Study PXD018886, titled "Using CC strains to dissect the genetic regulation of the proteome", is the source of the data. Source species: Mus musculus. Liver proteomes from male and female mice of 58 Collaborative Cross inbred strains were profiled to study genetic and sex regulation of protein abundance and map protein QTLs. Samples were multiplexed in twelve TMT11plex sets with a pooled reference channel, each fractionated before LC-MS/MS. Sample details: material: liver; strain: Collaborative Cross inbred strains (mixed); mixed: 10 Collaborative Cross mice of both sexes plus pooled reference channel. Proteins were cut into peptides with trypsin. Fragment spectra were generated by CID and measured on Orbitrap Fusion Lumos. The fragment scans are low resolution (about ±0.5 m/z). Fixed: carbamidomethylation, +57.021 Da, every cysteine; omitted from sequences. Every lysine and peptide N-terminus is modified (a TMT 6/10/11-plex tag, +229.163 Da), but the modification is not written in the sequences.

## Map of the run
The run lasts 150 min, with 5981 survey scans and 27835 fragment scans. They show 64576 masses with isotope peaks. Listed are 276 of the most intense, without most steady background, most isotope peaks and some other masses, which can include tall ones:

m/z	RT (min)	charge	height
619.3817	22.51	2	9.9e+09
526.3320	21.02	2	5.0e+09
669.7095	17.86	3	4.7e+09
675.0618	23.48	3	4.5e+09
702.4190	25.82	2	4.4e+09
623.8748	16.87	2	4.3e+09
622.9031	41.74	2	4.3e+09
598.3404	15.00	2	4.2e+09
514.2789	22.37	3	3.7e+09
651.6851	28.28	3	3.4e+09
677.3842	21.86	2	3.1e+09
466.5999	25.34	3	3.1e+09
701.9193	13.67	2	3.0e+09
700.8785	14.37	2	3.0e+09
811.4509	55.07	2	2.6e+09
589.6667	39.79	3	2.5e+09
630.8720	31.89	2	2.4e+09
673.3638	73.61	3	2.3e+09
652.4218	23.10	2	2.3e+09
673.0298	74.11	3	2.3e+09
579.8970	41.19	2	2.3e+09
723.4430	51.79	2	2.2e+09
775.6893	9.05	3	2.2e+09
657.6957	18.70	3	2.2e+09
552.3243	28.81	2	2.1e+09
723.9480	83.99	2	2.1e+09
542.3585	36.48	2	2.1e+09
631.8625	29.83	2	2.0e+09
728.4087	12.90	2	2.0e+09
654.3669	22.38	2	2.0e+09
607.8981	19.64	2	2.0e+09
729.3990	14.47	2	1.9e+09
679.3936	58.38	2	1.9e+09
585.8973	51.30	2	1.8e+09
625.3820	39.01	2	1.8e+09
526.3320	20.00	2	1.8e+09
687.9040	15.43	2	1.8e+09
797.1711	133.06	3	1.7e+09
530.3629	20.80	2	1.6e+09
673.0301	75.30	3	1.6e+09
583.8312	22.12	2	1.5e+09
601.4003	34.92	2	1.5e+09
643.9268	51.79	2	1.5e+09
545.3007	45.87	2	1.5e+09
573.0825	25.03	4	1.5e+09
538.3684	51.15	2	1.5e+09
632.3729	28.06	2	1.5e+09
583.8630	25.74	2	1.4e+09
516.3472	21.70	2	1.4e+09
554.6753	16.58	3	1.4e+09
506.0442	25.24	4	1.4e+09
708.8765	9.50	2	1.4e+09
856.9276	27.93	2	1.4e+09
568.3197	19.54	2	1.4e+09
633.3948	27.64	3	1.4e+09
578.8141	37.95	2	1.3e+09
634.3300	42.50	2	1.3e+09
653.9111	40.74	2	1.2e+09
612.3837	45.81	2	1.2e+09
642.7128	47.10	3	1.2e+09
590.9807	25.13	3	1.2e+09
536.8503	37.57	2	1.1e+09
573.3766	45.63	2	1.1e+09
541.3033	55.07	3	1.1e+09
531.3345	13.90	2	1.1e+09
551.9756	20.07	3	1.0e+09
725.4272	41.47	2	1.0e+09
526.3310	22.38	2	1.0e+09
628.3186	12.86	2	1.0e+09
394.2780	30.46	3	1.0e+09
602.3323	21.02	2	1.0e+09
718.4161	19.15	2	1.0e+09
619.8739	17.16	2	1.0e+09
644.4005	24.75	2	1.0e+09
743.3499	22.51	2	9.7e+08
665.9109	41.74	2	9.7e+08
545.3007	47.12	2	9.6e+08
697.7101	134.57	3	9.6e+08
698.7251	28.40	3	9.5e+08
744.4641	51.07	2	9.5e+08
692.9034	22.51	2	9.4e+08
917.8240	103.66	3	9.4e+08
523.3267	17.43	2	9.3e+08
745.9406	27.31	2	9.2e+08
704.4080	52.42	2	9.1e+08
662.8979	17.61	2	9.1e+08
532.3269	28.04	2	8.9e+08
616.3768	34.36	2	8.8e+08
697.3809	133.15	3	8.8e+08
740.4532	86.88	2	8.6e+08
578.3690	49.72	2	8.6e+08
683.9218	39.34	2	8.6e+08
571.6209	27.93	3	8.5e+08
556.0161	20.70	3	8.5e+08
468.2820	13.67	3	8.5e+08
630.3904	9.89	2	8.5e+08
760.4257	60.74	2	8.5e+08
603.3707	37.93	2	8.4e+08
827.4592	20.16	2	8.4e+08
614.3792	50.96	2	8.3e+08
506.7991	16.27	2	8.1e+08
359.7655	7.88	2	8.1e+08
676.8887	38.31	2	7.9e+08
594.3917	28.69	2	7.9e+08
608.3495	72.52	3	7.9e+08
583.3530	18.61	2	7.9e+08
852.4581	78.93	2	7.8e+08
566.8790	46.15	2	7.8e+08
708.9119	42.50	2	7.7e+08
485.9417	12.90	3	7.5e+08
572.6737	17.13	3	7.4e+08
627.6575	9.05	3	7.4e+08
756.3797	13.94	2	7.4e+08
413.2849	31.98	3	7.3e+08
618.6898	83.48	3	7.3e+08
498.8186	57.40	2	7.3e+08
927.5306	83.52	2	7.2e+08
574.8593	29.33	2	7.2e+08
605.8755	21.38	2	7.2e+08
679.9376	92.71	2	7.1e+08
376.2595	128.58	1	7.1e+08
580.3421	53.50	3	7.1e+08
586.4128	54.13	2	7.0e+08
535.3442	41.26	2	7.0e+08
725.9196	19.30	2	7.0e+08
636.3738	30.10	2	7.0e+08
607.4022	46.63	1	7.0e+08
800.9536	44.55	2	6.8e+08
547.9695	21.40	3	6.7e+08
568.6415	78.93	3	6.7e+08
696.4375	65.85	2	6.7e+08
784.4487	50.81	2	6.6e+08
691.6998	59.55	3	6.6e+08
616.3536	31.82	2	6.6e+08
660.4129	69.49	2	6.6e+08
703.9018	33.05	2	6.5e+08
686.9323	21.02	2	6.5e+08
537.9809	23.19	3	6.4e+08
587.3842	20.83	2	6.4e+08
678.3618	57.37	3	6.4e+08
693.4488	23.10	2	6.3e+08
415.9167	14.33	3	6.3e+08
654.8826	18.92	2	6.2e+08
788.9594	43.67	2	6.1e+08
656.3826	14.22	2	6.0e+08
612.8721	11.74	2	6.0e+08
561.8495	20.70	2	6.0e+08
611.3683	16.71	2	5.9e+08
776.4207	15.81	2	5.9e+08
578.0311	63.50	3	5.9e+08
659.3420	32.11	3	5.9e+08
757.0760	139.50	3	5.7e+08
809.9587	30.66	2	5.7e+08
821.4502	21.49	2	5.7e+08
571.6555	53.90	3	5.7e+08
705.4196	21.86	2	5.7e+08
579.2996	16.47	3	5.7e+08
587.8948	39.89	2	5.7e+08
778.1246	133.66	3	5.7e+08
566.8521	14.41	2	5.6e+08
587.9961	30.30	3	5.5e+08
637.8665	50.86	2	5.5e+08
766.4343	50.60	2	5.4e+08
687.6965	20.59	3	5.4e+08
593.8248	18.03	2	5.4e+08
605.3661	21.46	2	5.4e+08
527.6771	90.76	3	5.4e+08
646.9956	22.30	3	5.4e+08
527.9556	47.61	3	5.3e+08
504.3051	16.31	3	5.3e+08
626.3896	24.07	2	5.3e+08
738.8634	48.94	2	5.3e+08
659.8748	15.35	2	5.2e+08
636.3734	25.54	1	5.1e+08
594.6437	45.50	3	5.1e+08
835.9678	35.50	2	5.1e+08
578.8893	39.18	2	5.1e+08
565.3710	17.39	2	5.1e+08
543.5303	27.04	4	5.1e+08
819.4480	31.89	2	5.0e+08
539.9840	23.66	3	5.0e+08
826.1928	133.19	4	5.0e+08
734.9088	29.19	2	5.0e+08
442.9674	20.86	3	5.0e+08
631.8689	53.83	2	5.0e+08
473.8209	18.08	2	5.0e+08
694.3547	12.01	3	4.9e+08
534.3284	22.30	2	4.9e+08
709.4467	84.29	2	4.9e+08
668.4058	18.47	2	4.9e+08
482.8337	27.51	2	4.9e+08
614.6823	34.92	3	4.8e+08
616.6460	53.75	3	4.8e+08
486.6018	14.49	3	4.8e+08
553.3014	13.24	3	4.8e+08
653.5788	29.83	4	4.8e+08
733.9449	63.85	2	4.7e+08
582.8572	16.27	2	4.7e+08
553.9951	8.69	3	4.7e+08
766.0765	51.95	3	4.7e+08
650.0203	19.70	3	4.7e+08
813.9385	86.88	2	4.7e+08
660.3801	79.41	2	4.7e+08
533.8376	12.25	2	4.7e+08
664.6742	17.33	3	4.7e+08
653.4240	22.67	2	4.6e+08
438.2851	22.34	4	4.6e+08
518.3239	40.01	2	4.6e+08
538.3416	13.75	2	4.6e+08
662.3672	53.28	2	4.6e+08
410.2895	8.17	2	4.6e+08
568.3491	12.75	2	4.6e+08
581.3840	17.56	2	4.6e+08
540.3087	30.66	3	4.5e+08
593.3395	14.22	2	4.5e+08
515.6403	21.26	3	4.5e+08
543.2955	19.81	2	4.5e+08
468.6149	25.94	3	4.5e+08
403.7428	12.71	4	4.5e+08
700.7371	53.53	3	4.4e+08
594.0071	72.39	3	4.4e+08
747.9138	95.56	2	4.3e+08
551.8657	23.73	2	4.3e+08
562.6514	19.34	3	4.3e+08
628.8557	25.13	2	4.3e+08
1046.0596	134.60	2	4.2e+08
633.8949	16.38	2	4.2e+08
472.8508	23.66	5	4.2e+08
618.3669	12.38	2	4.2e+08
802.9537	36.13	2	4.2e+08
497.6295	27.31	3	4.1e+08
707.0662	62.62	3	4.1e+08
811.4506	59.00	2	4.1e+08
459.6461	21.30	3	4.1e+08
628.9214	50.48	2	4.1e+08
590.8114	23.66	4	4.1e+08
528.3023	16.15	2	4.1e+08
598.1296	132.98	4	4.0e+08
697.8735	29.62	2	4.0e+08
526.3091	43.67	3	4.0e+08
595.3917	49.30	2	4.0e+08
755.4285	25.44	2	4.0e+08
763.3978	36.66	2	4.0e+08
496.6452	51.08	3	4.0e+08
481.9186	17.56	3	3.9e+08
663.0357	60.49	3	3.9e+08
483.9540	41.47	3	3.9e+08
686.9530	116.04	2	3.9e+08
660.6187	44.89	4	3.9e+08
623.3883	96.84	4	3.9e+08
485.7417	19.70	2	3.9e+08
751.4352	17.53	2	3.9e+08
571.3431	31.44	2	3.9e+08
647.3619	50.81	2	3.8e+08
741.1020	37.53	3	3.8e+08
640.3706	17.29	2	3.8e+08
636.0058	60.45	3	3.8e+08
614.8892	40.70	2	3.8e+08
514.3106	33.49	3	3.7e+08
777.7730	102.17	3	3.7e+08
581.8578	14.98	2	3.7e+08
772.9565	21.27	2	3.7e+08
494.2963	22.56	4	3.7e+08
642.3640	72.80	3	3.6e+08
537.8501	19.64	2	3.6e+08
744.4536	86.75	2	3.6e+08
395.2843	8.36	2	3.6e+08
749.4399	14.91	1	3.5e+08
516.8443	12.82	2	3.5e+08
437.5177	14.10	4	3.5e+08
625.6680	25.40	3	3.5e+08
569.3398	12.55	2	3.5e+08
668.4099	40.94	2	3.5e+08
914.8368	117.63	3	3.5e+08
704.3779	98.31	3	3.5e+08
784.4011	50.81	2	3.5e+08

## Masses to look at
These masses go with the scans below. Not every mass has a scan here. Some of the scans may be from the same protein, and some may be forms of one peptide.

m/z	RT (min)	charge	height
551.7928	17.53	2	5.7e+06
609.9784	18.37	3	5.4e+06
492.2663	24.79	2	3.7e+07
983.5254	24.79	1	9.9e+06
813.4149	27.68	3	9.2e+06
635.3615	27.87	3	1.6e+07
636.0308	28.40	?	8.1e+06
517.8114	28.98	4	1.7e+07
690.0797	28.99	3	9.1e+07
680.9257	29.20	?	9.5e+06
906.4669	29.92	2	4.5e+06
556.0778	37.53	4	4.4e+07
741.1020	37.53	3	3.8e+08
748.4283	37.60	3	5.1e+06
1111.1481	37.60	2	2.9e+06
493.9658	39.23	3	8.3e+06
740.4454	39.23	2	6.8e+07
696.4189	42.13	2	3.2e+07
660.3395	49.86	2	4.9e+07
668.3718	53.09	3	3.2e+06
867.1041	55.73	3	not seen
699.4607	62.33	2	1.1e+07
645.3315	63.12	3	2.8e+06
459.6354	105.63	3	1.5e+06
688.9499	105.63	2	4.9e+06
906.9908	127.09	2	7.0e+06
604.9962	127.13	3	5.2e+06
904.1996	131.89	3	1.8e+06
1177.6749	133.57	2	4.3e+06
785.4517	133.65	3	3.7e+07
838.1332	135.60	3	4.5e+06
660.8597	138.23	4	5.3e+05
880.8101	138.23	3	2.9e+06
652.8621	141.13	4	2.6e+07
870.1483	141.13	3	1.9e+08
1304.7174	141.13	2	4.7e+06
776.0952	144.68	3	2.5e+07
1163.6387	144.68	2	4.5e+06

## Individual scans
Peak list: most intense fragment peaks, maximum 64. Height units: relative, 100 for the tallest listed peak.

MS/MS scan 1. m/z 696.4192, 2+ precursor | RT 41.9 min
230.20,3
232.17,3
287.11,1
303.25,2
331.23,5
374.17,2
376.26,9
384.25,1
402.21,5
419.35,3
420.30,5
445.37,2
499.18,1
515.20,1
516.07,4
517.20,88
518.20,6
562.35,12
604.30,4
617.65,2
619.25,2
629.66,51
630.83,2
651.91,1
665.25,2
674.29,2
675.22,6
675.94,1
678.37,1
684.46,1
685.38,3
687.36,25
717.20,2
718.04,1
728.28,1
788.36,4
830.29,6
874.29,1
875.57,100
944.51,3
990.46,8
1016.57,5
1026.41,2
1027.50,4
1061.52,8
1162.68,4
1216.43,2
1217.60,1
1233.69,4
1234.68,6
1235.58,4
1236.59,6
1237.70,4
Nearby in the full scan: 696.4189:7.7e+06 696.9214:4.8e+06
Candidate: TAN(+0.98)SLLWK (near certain)
Source protein: Carboxylesterase 1D (Ces1d, Q8VCT4)
Fragment annotation: 376.26 y1, 562.35 y2, 675.22 y3, 788.36 y4, 875.57 y5, 990.46 y6, 1061.52 y7, 331.23 b1, 402.21 b2, 517.20 b3, 604.30 b4, 717.20 b5, 830.29 b6, 1016.57 b7, 303.25 a1, 687.36 prec-H2O^2, 518.20 b3 isotope, 718.04 b5 isotope

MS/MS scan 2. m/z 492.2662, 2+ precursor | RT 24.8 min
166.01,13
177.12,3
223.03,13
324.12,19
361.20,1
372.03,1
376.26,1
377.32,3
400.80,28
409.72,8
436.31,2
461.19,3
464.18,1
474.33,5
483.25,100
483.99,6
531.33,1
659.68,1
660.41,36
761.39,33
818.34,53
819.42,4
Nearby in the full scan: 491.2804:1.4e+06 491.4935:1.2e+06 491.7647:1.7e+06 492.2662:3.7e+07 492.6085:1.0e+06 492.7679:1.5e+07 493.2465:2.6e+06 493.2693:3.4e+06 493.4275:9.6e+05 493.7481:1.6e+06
Candidate: LSTETGF (very likely)
Source protein: Ornithine transcarbamylase, mitochondrial (Otc, P11725)
Fragment annotation: 166.01 y1, 223.03 y2, 324.12 y3, 531.33 b3, 660.41 b4, 761.39 b5, 818.34 b6, 483.25 prec-H2O^2, 483.99 prec-NH3^2, 819.42 b6 isotope

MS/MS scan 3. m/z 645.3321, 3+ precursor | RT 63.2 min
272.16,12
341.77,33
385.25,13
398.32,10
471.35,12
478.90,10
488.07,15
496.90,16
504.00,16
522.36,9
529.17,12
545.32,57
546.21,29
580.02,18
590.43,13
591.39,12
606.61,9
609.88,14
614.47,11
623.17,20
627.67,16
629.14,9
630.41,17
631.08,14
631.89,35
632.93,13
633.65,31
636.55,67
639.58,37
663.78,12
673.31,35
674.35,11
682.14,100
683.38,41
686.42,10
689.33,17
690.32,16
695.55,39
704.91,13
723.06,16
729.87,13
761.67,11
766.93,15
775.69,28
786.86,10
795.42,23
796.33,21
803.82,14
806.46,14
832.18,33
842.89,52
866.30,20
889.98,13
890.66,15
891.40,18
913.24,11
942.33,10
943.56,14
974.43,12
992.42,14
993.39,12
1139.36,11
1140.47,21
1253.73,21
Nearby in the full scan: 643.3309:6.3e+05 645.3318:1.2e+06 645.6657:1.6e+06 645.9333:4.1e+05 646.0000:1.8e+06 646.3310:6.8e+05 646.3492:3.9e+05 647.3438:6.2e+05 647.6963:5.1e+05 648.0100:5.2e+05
Candidate: VAASDW(+31.99)TFLHCLPR (very likely)
Source protein: Ornithine transcarbamylase, mitochondrial (Otc, P11725)
Fragment annotation: 272.16 y2, 385.25 y3, 545.32 y4, 682.14 y5, 341.77 y5^2, 795.42 y6, 398.32 y6^2, 942.33 y7, 522.36 y8^2, 803.82 y13^2, 471.35 b3, 673.31 b5, 891.40 b6, 992.42 b7, 496.90 b7^2, 695.55 b10^2, 832.18 b12^2, 974.43 b7-H2O, 686.42 b10-H2O^2, 639.58 prec-H2O^3, 674.35 b5 isotope

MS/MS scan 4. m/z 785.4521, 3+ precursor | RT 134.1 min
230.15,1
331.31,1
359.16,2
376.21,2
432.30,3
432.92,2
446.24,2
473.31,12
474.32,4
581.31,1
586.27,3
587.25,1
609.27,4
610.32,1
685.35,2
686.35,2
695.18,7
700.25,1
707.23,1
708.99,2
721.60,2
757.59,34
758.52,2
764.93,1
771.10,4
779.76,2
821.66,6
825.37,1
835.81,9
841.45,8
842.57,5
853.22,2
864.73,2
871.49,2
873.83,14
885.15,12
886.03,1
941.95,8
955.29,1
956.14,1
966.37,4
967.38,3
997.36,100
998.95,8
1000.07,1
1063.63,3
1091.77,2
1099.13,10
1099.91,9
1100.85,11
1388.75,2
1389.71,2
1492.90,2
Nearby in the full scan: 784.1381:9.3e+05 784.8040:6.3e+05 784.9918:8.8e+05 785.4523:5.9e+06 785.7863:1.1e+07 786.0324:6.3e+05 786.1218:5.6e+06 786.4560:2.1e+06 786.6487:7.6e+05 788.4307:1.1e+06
Candidate: ESYPFLPTVIDGVVLPK with a sodium ion in place of a proton (+21.982 Da); the site is not settled (very likely)
Source protein: Carboxylesterase 1D (Ces1d, Q8VCT4)
Fragment annotation: 376.21 y1, 473.31 y2, 586.27 y3, 685.35 y4, 841.45 y6, 1091.77 y8, 1388.75 y11, 695.18 y11^2, 873.83 y14^2, 998.95 y16^2, 359.16 b1, 609.27 b3, 966.37 b6, 1063.63 b7, 757.59 b11^2, 835.81 b13^2, 885.15 b14^2, 941.95 b15^2, 474.32 y2 isotope, 610.32 b3 isotope, 842.57 y6 isotope, 967.38 b6 isotope

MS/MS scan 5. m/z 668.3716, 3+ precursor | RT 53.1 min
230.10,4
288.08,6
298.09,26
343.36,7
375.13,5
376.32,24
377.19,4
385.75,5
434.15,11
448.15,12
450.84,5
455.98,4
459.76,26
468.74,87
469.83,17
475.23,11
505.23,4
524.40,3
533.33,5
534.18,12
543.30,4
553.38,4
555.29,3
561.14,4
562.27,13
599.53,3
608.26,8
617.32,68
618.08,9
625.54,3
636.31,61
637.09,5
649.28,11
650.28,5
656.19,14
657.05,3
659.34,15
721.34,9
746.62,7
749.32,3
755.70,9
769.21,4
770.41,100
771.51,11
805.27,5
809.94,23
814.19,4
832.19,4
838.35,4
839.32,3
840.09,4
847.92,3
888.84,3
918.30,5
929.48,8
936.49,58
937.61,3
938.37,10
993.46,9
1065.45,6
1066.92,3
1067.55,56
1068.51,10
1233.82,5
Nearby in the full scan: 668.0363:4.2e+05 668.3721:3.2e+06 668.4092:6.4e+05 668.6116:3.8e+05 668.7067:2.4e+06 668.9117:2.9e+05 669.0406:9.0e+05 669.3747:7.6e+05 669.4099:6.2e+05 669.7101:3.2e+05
Candidate: FAPPQPAETWSSVK (near certain)
Source protein: a variant or close relative of Carboxylesterase 1D (Ces1d, Q8VCT4)
Fragment annotation: 376.32 y1, 475.23 y2, 562.27 y3, 649.28 y4, 936.49 y6, 468.74 y6^2, 1065.45 y7, 533.33 y7^2, 617.32 y9^2, 448.15 b2, 770.41 b5, 434.15 b6^2, 938.37 b7, 1067.55 b8, 534.18 b8^2, 608.26 y9-H2O^2, 755.70 b12-H2O^2, 650.28 y4 isotope, 771.51 b5 isotope, 937.61 y6 isotope, 1068.51 b8 isotope

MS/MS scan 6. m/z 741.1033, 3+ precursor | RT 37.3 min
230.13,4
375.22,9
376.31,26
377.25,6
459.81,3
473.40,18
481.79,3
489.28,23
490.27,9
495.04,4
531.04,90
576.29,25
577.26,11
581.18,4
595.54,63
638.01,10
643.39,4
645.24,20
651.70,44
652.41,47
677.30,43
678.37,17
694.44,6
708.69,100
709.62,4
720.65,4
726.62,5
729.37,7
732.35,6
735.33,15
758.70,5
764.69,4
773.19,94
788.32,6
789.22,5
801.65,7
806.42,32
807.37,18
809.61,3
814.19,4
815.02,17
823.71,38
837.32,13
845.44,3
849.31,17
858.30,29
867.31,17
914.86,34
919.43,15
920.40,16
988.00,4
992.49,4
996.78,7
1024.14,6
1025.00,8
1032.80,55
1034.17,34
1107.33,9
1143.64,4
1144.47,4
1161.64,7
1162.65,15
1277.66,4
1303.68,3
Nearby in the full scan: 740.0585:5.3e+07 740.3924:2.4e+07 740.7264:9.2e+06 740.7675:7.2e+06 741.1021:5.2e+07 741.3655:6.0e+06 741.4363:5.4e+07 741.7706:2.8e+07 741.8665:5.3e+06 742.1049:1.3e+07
Candidate: QKTEDELLETSLK (near certain)
Source protein: Carboxylesterase 1D (Ces1d, Q8VCT4)
Fragment annotation: 376.31 y1, 489.28 y2, 576.29 y3, 677.30 y4, 806.42 y5, 919.43 y6, 1032.80 y7, 1161.64 y8, 581.18 y8^2, 473.40 b4^2, 531.04 b5^2, 595.54 b6^2, 651.70 b7^2, 708.69 b8^2, 773.19 b9^2, 823.71 b10^2, 867.31 b11^2, 1143.64 y8-H2O, 694.44 y10-H2O^2, 858.30 b11-H2O^2 or b11-NH3^2, 735.33 prec-H2O^3, 377.25 y1 isotope, 490.27 y2 isotope, 577.26 y3 isotope, 678.37 y4 isotope, 807.37 y5 isotope, 1144.47 y8-H2O isotope

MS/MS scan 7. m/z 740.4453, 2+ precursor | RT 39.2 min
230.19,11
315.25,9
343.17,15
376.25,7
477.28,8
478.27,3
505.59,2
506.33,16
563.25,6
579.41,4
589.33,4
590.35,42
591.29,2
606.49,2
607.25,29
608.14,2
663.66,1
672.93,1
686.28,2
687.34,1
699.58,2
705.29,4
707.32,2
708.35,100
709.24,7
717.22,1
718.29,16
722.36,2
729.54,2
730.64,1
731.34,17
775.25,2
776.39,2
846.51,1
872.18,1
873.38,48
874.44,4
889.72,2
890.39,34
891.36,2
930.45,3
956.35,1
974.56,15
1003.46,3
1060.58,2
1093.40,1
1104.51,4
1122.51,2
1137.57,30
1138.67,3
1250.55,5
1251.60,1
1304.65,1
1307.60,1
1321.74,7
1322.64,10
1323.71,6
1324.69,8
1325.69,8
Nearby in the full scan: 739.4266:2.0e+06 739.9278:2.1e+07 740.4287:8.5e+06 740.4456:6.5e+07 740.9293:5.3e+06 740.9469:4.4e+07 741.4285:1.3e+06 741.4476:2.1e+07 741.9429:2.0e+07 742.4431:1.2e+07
Candidate: IYTPADLTK (near certain)
Source protein: Carboxylesterase 1D (Ces1d, Q8VCT4) (or a close relative)
Fragment annotation: 376.25 y1, 477.28 y2, 590.35 y3, 705.29 y4, 776.39 y5, 873.38 y6, 974.56 y7, 1137.57 y8, 343.17 b1, 506.33 b2, 607.25 b3, 890.39 b6, 1003.46 b7, 1104.51 b8, 589.33 b3-H2O, 315.25 a1, 579.41 a3, 731.34 prec-H2O^2, 591.29 y3 isotope, 608.14 b3 isotope, 874.44 y6 isotope, 891.36 b6 isotope, 1138.67 y8 isotope

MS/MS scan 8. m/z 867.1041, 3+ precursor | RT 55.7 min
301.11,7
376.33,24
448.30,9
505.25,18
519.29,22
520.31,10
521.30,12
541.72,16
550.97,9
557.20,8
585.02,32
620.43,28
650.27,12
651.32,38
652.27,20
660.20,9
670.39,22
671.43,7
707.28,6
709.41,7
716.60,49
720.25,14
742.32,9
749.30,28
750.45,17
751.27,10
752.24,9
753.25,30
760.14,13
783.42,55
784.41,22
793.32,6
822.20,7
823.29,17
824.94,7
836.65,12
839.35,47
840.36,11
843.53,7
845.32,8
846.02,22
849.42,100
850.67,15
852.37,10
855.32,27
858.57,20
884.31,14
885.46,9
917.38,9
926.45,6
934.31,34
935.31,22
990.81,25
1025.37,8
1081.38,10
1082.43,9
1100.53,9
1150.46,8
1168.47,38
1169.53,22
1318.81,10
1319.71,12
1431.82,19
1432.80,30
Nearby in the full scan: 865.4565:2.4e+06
Candidate: GGNVLITDTW(+31.99)ISM(+15.99)GQEDEK (very likely)
Source protein: Ornithine transcarbamylase, mitochondrial (Otc, P11725)
Fragment annotation: 376.33 y1, 505.25 y2, 620.43 y3, 749.30 y4, 934.31 y6, 1081.38 y7, 1168.47 y8, 585.02 y8^2, 858.57 y12^2, 557.20 b4, 670.39 b5, 783.42 b6, 1100.53 b9, 550.97 b9^2, 1431.82 b11, 716.60 b11^2, 760.14 b12^2, 926.45 b15^2, 1150.46 y8-H2O, 849.42 y12-H2O^2, 707.28 b11-H2O^2, 541.72 b9-H2O^2 or y7^2, 671.43 b5 isotope, 784.41 b6 isotope, 935.31 y6 isotope, 1082.43 y7 isotope, 1169.53 y8 isotope

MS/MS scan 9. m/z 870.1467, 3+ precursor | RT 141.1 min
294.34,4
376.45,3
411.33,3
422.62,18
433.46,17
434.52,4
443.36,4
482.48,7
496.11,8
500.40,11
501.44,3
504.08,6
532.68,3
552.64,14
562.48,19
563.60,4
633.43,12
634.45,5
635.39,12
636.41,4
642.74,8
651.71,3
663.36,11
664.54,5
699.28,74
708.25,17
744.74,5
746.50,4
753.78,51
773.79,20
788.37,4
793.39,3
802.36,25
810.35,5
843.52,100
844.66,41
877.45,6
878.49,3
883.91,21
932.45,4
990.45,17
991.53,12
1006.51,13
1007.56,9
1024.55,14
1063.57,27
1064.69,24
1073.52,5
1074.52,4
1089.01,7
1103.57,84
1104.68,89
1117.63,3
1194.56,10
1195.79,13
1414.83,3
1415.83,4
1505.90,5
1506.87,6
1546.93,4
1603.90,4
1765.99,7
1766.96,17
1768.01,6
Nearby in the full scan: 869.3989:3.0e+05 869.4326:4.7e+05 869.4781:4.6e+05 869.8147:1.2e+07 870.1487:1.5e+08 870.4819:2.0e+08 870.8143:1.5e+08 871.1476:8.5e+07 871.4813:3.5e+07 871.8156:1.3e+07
Candidate: QEFGWIIPTLMGYPLAEGK (near certain)
Source protein: Carboxylesterase 1D (Ces1d, Q8VCT4)
Fragment annotation: 376.45 y1, 433.46 y2, 562.48 y3, 633.43 y4, 746.50 y5, 843.52 y6, 422.62 y6^2, 1006.51 y7, 504.08 y7^2, 1063.57 y8, 1194.56 y9, 1505.90 y12, 753.78 y12^2, 810.35 y13^2, 877.45 b5, 990.45 b6, 1103.57 b7, 552.64 b7^2, 1414.83 b10, 708.25 b10^2, 773.79 b11^2, 802.36 b12^2, 1765.99 b13, 883.91 b13^2, 1024.55 b16^2, 699.28 b10-H2O^2, 663.36 a4, 434.52 y2 isotope, 563.60 y3 isotope, 844.66 y6 isotope, 878.49 b5 isotope, 991.53 b6 isotope, 1007.56 y7 isotope

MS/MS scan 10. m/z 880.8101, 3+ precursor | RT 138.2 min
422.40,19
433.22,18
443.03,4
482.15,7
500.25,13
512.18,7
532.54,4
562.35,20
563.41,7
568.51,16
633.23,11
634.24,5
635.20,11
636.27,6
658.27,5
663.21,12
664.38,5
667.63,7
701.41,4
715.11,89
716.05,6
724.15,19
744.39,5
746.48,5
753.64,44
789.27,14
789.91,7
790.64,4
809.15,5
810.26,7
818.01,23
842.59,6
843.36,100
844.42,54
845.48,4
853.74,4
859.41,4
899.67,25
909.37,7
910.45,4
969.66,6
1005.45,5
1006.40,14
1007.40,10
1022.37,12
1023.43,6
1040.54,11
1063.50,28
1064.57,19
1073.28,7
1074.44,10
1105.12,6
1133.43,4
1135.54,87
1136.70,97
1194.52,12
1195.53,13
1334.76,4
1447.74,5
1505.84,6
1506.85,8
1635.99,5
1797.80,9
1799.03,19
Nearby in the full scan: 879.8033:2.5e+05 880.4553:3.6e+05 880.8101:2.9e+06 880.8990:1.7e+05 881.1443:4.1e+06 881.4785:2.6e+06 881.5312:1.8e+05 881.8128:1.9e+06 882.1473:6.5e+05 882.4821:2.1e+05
Relative to scan 9, the neutral mass is about 31.99 Da heavier. The peaks in common include scan 9's y5, y6, y6^2, y7, y8, y9, y12 and y12^2. Moved by the same mass, divided by the ion's charge: that scan's b5 to 909.37, b6 to 1022.37, b7 to 1135.54, b10^2 to 724.15, b12^2 to 818.01.
Candidate: QEFGW(+31.99)IIPTLMGYPLAEGK (very likely)
Source protein: Carboxylesterase 1D (Ces1d, Q8VCT4)
Fragment annotation: 433.22 y2, 562.35 y3, 633.23 y4, 746.48 y5, 843.36 y6, 422.40 y6^2, 1006.40 y7, 1063.50 y8, 1194.52 y9, 1505.84 y12, 753.64 y12^2, 909.37 b5, 1022.37 b6, 1135.54 b7, 724.15 b10^2, 789.27 b11^2, 818.01 b12^2, 1797.80 b13, 899.67 b13^2, 1040.54 b16^2, 744.39 y12-H2O^2, 1005.45 b6-NH3, 658.27 b9-H2O^2, 715.11 b10-H2O^2, 663.21 a4, 563.41 y3 isotope, 844.42 y6 isotope, 910.45 b5 isotope, 1007.40 y7 isotope, 1023.43 b6 isotope, 1064.57 y8 isotope

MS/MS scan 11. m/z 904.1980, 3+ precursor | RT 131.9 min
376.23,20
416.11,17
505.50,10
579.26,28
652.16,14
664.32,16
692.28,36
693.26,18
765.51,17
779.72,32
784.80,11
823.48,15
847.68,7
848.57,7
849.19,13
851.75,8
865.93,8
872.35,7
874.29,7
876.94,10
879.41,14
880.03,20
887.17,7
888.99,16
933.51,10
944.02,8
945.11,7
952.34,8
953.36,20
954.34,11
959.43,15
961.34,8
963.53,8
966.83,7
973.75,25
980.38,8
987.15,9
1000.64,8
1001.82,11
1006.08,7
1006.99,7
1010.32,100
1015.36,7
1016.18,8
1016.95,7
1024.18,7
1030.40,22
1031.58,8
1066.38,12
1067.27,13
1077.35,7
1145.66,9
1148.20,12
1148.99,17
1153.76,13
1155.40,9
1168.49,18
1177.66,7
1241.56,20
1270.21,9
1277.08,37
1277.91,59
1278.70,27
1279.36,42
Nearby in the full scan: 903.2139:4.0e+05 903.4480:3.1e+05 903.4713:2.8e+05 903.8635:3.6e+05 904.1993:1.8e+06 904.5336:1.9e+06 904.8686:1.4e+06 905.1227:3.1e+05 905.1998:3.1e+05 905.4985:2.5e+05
Candidate: GEYLPLLQGKSLGMIFEK (near certain)
Source protein: Ornithine transcarbamylase, mitochondrial (Otc, P11725)
Fragment annotation: 376.23 y1, 652.16 y3, 765.51 y4, 953.36 y6, 784.80 y10^2, 1010.32 y14^2, 1148.20 y16^2, 416.11 b2, 579.26 b3, 692.28 b4, 779.72 b10^2, 823.48 b11^2, 880.03 b12^2, 973.75 b14^2, 664.32 a4, 693.26 b4 isotope, 954.34 y6 isotope

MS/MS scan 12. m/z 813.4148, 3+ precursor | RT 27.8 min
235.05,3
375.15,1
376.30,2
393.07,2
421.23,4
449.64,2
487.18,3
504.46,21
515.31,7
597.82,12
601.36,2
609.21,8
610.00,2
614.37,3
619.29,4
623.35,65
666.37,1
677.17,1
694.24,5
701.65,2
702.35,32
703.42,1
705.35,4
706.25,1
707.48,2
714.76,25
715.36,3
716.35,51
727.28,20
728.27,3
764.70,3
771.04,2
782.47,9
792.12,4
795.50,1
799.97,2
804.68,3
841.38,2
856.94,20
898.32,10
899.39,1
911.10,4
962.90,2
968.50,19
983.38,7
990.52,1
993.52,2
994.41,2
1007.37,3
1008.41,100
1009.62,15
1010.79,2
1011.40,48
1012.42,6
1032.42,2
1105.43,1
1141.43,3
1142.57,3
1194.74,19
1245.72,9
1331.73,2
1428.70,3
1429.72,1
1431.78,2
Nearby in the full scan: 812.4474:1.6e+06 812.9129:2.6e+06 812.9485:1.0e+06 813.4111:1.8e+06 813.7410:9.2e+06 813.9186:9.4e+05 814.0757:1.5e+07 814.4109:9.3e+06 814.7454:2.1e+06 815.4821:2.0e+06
Candidate: NGNPNGGGLPHWPEYDQK (near certain)
Source protein: Carboxylesterase 1D (Ces1d, Q8VCT4)
Fragment annotation: 376.30 y1, 504.46 y2, 619.29 y3, 782.47 y4, 1008.41 y6, 1194.74 y7, 597.82 y7^2, 1331.73 y8, 1428.70 y9, 714.76 y9^2, 799.97 y11^2, 856.94 y13^2, 962.90 y15^2, 515.31 b3, 716.35 b12^2, 764.70 b13^2, 1429.72 y9 isotope

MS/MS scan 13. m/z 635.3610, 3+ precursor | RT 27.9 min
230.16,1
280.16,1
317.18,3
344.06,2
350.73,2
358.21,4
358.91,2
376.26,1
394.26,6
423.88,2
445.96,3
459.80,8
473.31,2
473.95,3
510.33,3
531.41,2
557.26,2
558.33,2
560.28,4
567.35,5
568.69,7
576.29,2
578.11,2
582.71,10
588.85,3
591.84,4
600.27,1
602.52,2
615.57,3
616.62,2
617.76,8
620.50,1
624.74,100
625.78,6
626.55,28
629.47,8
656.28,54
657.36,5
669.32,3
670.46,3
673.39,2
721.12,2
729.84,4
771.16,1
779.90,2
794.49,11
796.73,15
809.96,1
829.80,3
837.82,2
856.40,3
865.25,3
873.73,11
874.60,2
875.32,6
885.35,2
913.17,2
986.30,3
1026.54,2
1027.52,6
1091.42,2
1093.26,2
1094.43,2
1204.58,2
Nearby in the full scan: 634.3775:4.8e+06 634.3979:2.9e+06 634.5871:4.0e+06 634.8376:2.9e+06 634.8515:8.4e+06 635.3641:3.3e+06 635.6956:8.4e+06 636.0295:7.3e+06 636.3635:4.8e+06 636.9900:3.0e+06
Candidate: KLSMTNDPLEAAR (near certain)
Source protein: Ornithine transcarbamylase, mitochondrial (Otc, P11725)
Fragment annotation: 317.18 y3, 656.28 y6, 986.30 y9, 1204.58 y11, 394.26 b3^2, 459.80 b4^2, 510.33 b5^2, 567.35 b6^2, 624.74 b7^2, 673.39 b8^2, 729.84 b9^2, 794.49 b10^2, 829.80 b11^2, 629.47 prec-H2O^3, 657.36 y6 isotope

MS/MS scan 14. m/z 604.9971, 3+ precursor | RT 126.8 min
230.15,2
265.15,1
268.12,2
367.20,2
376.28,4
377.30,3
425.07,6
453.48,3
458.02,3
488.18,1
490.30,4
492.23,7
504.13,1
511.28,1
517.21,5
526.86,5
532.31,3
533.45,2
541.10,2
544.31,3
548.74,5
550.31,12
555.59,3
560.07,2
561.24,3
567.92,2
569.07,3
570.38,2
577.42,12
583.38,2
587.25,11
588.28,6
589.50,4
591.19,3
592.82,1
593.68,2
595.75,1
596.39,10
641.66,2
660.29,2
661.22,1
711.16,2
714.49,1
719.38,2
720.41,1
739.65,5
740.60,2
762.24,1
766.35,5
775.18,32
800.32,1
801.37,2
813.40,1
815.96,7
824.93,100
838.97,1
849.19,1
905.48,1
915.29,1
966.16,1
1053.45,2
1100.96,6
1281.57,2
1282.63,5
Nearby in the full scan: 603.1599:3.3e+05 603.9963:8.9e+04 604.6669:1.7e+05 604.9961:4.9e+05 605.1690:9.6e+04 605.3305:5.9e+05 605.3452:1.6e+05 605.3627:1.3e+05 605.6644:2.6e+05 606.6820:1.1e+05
Candidate: YVNLEGFTQPVAVF (very likely)
Source protein: Carboxylesterase 1D (Ces1d, Q8VCT4)
Fragment annotation: 532.31 y5, 492.23 b2, 526.86 b7^2, 577.42 b8^2, 739.65 b11^2, 775.18 b12^2, 824.93 b13^2

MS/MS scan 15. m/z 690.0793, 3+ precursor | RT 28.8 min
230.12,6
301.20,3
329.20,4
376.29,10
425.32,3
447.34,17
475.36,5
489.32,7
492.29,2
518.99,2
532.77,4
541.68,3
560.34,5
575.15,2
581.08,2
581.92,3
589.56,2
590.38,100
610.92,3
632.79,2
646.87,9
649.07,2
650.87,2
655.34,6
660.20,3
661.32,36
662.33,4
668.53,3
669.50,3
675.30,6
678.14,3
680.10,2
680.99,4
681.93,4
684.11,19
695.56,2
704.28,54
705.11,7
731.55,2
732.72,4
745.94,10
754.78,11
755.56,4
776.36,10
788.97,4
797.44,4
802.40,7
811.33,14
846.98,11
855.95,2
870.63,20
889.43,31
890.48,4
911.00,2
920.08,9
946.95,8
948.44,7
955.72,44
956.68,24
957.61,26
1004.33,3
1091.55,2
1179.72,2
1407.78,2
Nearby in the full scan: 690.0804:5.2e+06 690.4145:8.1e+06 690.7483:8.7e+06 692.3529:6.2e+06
Candidate: VYKQSDLDTLAK (near certain)
Source protein: Ornithine transcarbamylase, mitochondrial (Otc, P11725)
Fragment annotation: 376.29 y1, 447.34 y2, 560.34 y3, 661.32 y4, 776.36 y5, 889.43 y6, 1091.55 y8, 788.97 y10^2, 870.63 y11^2, 329.20 b1, 492.29 b2, 425.32 b3^2, 489.32 b4^2, 532.77 b5^2, 590.38 b6^2, 646.87 b7^2, 1407.78 b8, 704.28 b8^2, 754.78 b9^2, 811.33 b10^2, 846.98 b11^2, 745.94 b9-H2O^2, 802.40 b10-H2O^2, 301.20 a1, 684.11 prec-H2O^3, 662.33 y4 isotope, 890.48 y6 isotope

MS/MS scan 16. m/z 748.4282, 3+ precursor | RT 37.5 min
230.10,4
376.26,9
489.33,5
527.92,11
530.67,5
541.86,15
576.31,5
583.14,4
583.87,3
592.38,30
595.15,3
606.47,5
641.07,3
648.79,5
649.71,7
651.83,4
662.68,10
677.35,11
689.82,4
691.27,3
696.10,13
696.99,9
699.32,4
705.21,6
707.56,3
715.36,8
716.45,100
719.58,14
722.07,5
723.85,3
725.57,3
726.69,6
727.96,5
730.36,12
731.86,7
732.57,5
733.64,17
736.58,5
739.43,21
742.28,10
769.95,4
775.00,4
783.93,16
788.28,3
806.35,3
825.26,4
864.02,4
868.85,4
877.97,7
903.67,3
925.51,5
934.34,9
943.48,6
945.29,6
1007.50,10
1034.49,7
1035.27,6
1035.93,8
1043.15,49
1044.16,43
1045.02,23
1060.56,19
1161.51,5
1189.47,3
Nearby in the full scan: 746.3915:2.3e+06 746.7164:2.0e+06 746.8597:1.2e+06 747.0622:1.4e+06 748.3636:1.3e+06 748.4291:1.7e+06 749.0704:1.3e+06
Candidate: no reliable match

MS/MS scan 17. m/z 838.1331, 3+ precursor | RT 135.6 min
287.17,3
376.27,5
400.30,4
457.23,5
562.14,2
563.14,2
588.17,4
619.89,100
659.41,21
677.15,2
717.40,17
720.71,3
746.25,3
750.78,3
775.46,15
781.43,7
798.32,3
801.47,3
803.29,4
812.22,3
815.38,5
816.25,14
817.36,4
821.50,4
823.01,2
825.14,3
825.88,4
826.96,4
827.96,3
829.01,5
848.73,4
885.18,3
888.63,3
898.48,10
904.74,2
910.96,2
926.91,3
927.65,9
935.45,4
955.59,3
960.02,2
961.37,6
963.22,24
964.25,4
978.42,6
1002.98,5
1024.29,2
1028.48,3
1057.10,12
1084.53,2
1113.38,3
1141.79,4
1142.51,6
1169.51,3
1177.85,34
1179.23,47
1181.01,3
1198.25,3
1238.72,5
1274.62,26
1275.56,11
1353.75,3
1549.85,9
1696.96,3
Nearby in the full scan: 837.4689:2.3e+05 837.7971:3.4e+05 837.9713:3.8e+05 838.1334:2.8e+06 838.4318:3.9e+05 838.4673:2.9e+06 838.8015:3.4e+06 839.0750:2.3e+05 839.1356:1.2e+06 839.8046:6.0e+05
Candidate: GLGMEVFPVDFIYRPWK (near certain)
Source protein: CCR4-NOT transcription complex subunit 1 (Cnot1, Q6ZQ08)
Fragment annotation: 376.27 y1, 562.14 y2, 659.41 y3, 815.38 y4, 978.42 y5, 1238.72 y7, 619.89 y7^2, 1353.75 y8, 1549.85 y10, 775.46 y10^2, 1696.96 y11, 898.48 y12^2, 963.22 y13^2, 1028.48 y14^2, 1057.10 y15^2, 287.17 b1, 400.30 b2, 457.23 b3, 588.17 b4, 717.40 b5, 816.25 b6, 1274.62 b10, 927.65 b14^2, 817.36 b6 isotope, 1275.56 b10 isotope

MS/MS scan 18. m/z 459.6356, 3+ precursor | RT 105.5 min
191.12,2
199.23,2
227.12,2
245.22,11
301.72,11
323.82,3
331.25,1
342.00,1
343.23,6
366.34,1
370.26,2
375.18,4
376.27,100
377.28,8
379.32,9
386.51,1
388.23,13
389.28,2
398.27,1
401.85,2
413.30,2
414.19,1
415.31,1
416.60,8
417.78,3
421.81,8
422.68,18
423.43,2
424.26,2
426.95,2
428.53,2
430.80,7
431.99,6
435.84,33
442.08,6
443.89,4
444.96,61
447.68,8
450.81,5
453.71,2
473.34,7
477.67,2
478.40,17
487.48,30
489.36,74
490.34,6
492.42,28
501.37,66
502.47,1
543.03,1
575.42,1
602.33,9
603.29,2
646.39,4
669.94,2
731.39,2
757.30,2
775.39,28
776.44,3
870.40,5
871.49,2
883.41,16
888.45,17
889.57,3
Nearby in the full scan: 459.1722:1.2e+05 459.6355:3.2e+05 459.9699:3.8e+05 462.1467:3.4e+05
Candidate: YLPLTALK (very likely) or LALTM(+15.99)LIK (long shot)
More than one peptide fits the precursor and some of the fragments.
Source protein: Retinol dehydrogenase (Rdh8, D3Z6W3)
Fragment annotation (first sequence): 376.27 y1, 489.36 y2, 245.22 y2^2, 388.23 y5^2, 888.45 b6, 444.96 b6^2, 501.37 b7^2, 435.84 b6-H2O^2, 492.42 b7-H2O^2, 478.40 a2, 377.28 y1 isotope, 490.34 y2 isotope, 889.57 b6 isotope

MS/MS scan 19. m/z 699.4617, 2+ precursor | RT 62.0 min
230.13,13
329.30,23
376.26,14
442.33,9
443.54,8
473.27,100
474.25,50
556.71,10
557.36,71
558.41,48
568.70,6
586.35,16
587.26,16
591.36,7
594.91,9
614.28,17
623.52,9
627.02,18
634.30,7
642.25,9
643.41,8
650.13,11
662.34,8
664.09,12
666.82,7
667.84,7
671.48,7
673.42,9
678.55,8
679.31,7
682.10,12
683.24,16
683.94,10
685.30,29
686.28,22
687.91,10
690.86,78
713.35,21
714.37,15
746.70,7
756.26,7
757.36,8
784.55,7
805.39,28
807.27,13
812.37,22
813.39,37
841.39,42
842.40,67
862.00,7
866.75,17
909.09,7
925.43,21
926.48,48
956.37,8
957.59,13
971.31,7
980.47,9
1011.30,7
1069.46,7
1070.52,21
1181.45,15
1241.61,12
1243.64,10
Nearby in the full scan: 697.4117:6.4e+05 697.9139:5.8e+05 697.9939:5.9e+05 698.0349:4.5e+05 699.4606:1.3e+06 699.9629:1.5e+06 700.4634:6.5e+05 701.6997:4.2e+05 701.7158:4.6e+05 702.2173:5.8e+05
Compared with scan 4, the neutral mass is about 956.43 Da lighter. Shared peaks include that scan's y1, y2, y3, y4 and y6.
Candidate: VIDGVVLPK (likely) or VLDGVVLPK (long shot)
The sequence fits with Ile and with Leu.
Source protein: Carboxylesterase 1D (Ces1d, Q8VCT4) (or a close relative)
Fragment annotation (first sequence): 376.26 y1, 473.27 y2, 586.35 y3, 685.30 y4, 784.55 y5, 841.39 y6, 956.37 y7, 1069.46 y8, 329.30 b1, 442.33 b2, 557.36 b3, 614.28 b4, 713.35 b5, 812.37 b6, 925.43 b7

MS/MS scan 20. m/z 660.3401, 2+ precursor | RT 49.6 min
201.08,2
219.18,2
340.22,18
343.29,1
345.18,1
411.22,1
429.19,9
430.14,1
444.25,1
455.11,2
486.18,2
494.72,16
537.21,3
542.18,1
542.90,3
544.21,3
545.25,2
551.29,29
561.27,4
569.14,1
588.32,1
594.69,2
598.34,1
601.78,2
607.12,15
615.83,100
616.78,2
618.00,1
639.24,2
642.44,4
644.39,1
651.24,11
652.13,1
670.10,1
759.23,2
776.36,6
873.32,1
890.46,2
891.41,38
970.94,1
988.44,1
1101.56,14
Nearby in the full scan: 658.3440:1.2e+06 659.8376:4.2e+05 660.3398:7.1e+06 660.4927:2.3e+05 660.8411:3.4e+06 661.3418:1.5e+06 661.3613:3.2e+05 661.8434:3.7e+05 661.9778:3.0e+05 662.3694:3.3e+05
Candidate: LSMTNDPLEA (near certain)
Source protein: Ornithine transcarbamylase, mitochondrial (Otc, P11725)
Fragment annotation: 429.19 y4, 544.21 y5, 561.27 b3, 776.36 b5, 891.41 b6, 988.44 b7, 1101.56 b8, 651.24 prec-H2O^2, 430.14 y4 isotope

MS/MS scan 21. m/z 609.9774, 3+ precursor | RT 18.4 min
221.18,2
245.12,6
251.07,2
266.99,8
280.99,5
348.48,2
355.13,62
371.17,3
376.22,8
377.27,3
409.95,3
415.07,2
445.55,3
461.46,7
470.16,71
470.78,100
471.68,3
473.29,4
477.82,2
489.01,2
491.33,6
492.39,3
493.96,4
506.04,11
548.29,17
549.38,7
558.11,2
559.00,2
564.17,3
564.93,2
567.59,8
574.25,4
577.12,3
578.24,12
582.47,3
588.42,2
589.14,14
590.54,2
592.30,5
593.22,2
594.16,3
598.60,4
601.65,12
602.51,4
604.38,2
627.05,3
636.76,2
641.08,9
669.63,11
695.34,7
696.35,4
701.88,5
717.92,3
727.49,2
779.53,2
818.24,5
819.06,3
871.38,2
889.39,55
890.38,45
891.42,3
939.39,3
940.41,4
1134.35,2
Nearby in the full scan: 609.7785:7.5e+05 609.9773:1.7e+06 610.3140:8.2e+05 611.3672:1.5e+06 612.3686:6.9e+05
Candidate: VGTSDEAPM(+15.99)FGDK (near certain)
Source protein: Peptidyl-prolyl cis-trans isomerase FKBP5 (Fkbp5, Q64378)
Fragment annotation: 376.22 y1, 491.33 y2, 548.29 y3, 695.34 y4, 939.39 y6, 470.16 y6^2, 506.04 y7^2, 574.25 b4, 889.39 b7, 641.08 b10^2, 669.63 b11^2, 473.29 y2-H2O, 871.38 b7-H2O, 492.39 y2 isotope, 549.38 y3 isotope

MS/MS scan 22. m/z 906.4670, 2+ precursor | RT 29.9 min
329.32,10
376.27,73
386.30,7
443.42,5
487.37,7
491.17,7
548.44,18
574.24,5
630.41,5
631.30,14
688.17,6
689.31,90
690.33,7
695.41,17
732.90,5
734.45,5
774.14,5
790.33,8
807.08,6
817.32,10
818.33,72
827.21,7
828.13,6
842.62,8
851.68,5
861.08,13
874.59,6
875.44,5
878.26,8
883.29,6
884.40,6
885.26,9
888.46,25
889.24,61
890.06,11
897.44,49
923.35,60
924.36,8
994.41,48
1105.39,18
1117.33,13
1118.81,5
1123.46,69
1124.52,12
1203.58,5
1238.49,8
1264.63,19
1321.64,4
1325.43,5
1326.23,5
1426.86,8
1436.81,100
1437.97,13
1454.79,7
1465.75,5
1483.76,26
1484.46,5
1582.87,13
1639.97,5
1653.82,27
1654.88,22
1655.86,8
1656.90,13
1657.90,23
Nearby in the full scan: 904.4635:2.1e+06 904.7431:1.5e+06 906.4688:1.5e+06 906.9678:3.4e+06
Compared with scan 21, the neutral mass is about 15.99 Da lighter. Shared peaks include scan 21's b4, b7, y1, y2, y3 and y4. Shifted by that mass: scan 21's y6 to 923.35.
Candidate: VGTSDEAPMFGDK (near certain)
Source protein: Peptidyl-prolyl cis-trans isomerase FKBP5 (Fkbp5, Q64378)
Fragment annotation: 376.27 y1, 491.17 y2, 548.44 y3, 695.41 y4, 923.35 y6, 994.41 y7, 1123.46 y8, 1238.49 y9, 1325.43 y10, 1483.76 y12, 329.32 b1, 386.30 b2, 487.37 b3, 574.24 b4, 689.31 b5, 818.33 b6, 889.24 b7, 1117.33 b9, 1264.63 b10, 1321.64 b11, 1436.81 b12, 1105.39 y8-H2O, 1465.75 y12-H2O, 790.33 a6, 897.44 prec-H2O^2, 690.33 b5 isotope, 890.06 b7 isotope, 924.36 y6 isotope, 1124.52 y8 isotope, 1326.23 y10 isotope, 1437.97 b12 isotope

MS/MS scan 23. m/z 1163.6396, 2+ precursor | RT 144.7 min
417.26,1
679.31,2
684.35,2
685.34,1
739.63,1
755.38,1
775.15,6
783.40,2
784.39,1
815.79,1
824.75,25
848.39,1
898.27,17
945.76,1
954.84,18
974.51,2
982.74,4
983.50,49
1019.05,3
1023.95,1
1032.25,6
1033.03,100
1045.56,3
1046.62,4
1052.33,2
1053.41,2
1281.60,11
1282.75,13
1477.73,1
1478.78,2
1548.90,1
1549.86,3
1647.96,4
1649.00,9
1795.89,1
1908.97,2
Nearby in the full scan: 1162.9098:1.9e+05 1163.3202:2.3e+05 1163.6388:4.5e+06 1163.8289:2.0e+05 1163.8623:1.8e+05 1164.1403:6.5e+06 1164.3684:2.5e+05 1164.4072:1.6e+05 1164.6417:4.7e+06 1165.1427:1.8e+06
Candidate: YVNLEGFTQPVAVFLGVPF (very likely)
Source protein: Carboxylesterase 1D (Ces1d, Q8VCT4)
Fragment annotation: 679.31 y6, 1045.56 y10, 1478.78 y14, 848.39 b5, 1052.33 b7, 1281.60 b9, 1477.73 b11, 1647.96 b13, 1053.41 b7 isotope

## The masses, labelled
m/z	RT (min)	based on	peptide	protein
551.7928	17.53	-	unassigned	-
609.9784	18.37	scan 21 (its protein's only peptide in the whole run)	VGTSDEAPM(+15.99)FGDK	Fkbp5 (rests on one peptide)
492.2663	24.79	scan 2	LSTETGF	Otc
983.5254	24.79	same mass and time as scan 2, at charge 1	LSTETGF	Otc
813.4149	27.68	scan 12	NGNPNGGGLPHWPEYDQK	Ces1d
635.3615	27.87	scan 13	KLSMTNDPLEAAR	Otc
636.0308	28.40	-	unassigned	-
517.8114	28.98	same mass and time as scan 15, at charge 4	VYKQSDLDTLAK	Otc
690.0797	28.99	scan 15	VYKQSDLDTLAK	Otc
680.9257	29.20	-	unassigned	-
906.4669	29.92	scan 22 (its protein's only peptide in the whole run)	VGTSDEAPMFGDK	Fkbp5 (rests on one peptide)
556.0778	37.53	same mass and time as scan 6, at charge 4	QKTEDELLETSLK	Ces1d
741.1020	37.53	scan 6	QKTEDELLETSLK	Ces1d
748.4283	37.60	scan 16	unassigned	-
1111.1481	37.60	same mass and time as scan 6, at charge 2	QKTEDELLETSLK	Ces1d
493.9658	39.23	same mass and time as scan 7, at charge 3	IYTPADLTK	Ces1d (or a close relative)
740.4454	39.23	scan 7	IYTPADLTK	Ces1d (or a close relative)
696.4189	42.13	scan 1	TAN(+0.98)SLLWK	Ces1d
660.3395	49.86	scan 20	LSMTNDPLEA	Otc
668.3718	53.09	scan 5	FAPPQPAETWSSVK	a variant or close relative of Ces1d
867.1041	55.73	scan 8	GGNVLITDTW(+31.99)ISM(+15.99)GQEDEK	Otc
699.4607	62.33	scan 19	VIDGVVLPK (I or L uncertain)	Ces1d (or a close relative)
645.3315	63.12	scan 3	VAASDW(+31.99)TFLHCLPR	Otc
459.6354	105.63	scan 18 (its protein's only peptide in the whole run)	YLPLTALK	Rdh8 (rests on one peptide)
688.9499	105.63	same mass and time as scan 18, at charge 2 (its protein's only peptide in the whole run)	YLPLTALK	Rdh8 (rests on one peptide)
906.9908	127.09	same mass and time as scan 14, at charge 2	YVNLEGFTQPVAVF	Ces1d
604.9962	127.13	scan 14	YVNLEGFTQPVAVF	Ces1d
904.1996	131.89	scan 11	GEYLPLLQGKSLGMIFEK	Otc
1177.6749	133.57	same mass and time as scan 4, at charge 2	ESYPFLPTVIDGVVLPK, carrying a sodium ion in place of a proton (+21.982 Da) at an undetermined site	Ces1d
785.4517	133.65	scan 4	ESYPFLPTVIDGVVLPK + a sodium ion in place of a proton (+21.982 Da) (site open)	Ces1d
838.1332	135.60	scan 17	GLGMEVFPVDFIYRPWK	Cnot1
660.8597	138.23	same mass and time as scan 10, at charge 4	QEFGW(+31.99)IIPTLMGYPLAEGK	Ces1d
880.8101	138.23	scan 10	QEFGW(+31.99)IIPTLMGYPLAEGK	Ces1d
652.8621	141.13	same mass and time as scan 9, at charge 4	QEFGWIIPTLMGYPLAEGK	Ces1d
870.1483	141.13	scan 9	QEFGWIIPTLMGYPLAEGK	Ces1d
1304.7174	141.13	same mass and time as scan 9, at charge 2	QEFGWIIPTLMGYPLAEGK	Ces1d
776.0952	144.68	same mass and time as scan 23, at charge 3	YVNLEGFTQPVAVFLGVPF	Ces1d
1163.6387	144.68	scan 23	YVNLEGFTQPVAVFLGVPF	Ces1d

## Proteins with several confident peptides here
- Scans 1, 4, 5, 6, 7, 9, 10, 12, 14, 19 and 23: 10 peptides of Carboxylesterase 1D (Ces1d, Q8VCT4) or of its close relatives.
- Scans 2, 3, 8, 11, 13, 15 and 20: 7 peptides of Ornithine transcarbamylase, mitochondrial (Otc, P11725). These scans cover residues 71-88, 95-101, 142-153, 243-274 and 293-306 of its 354 residues.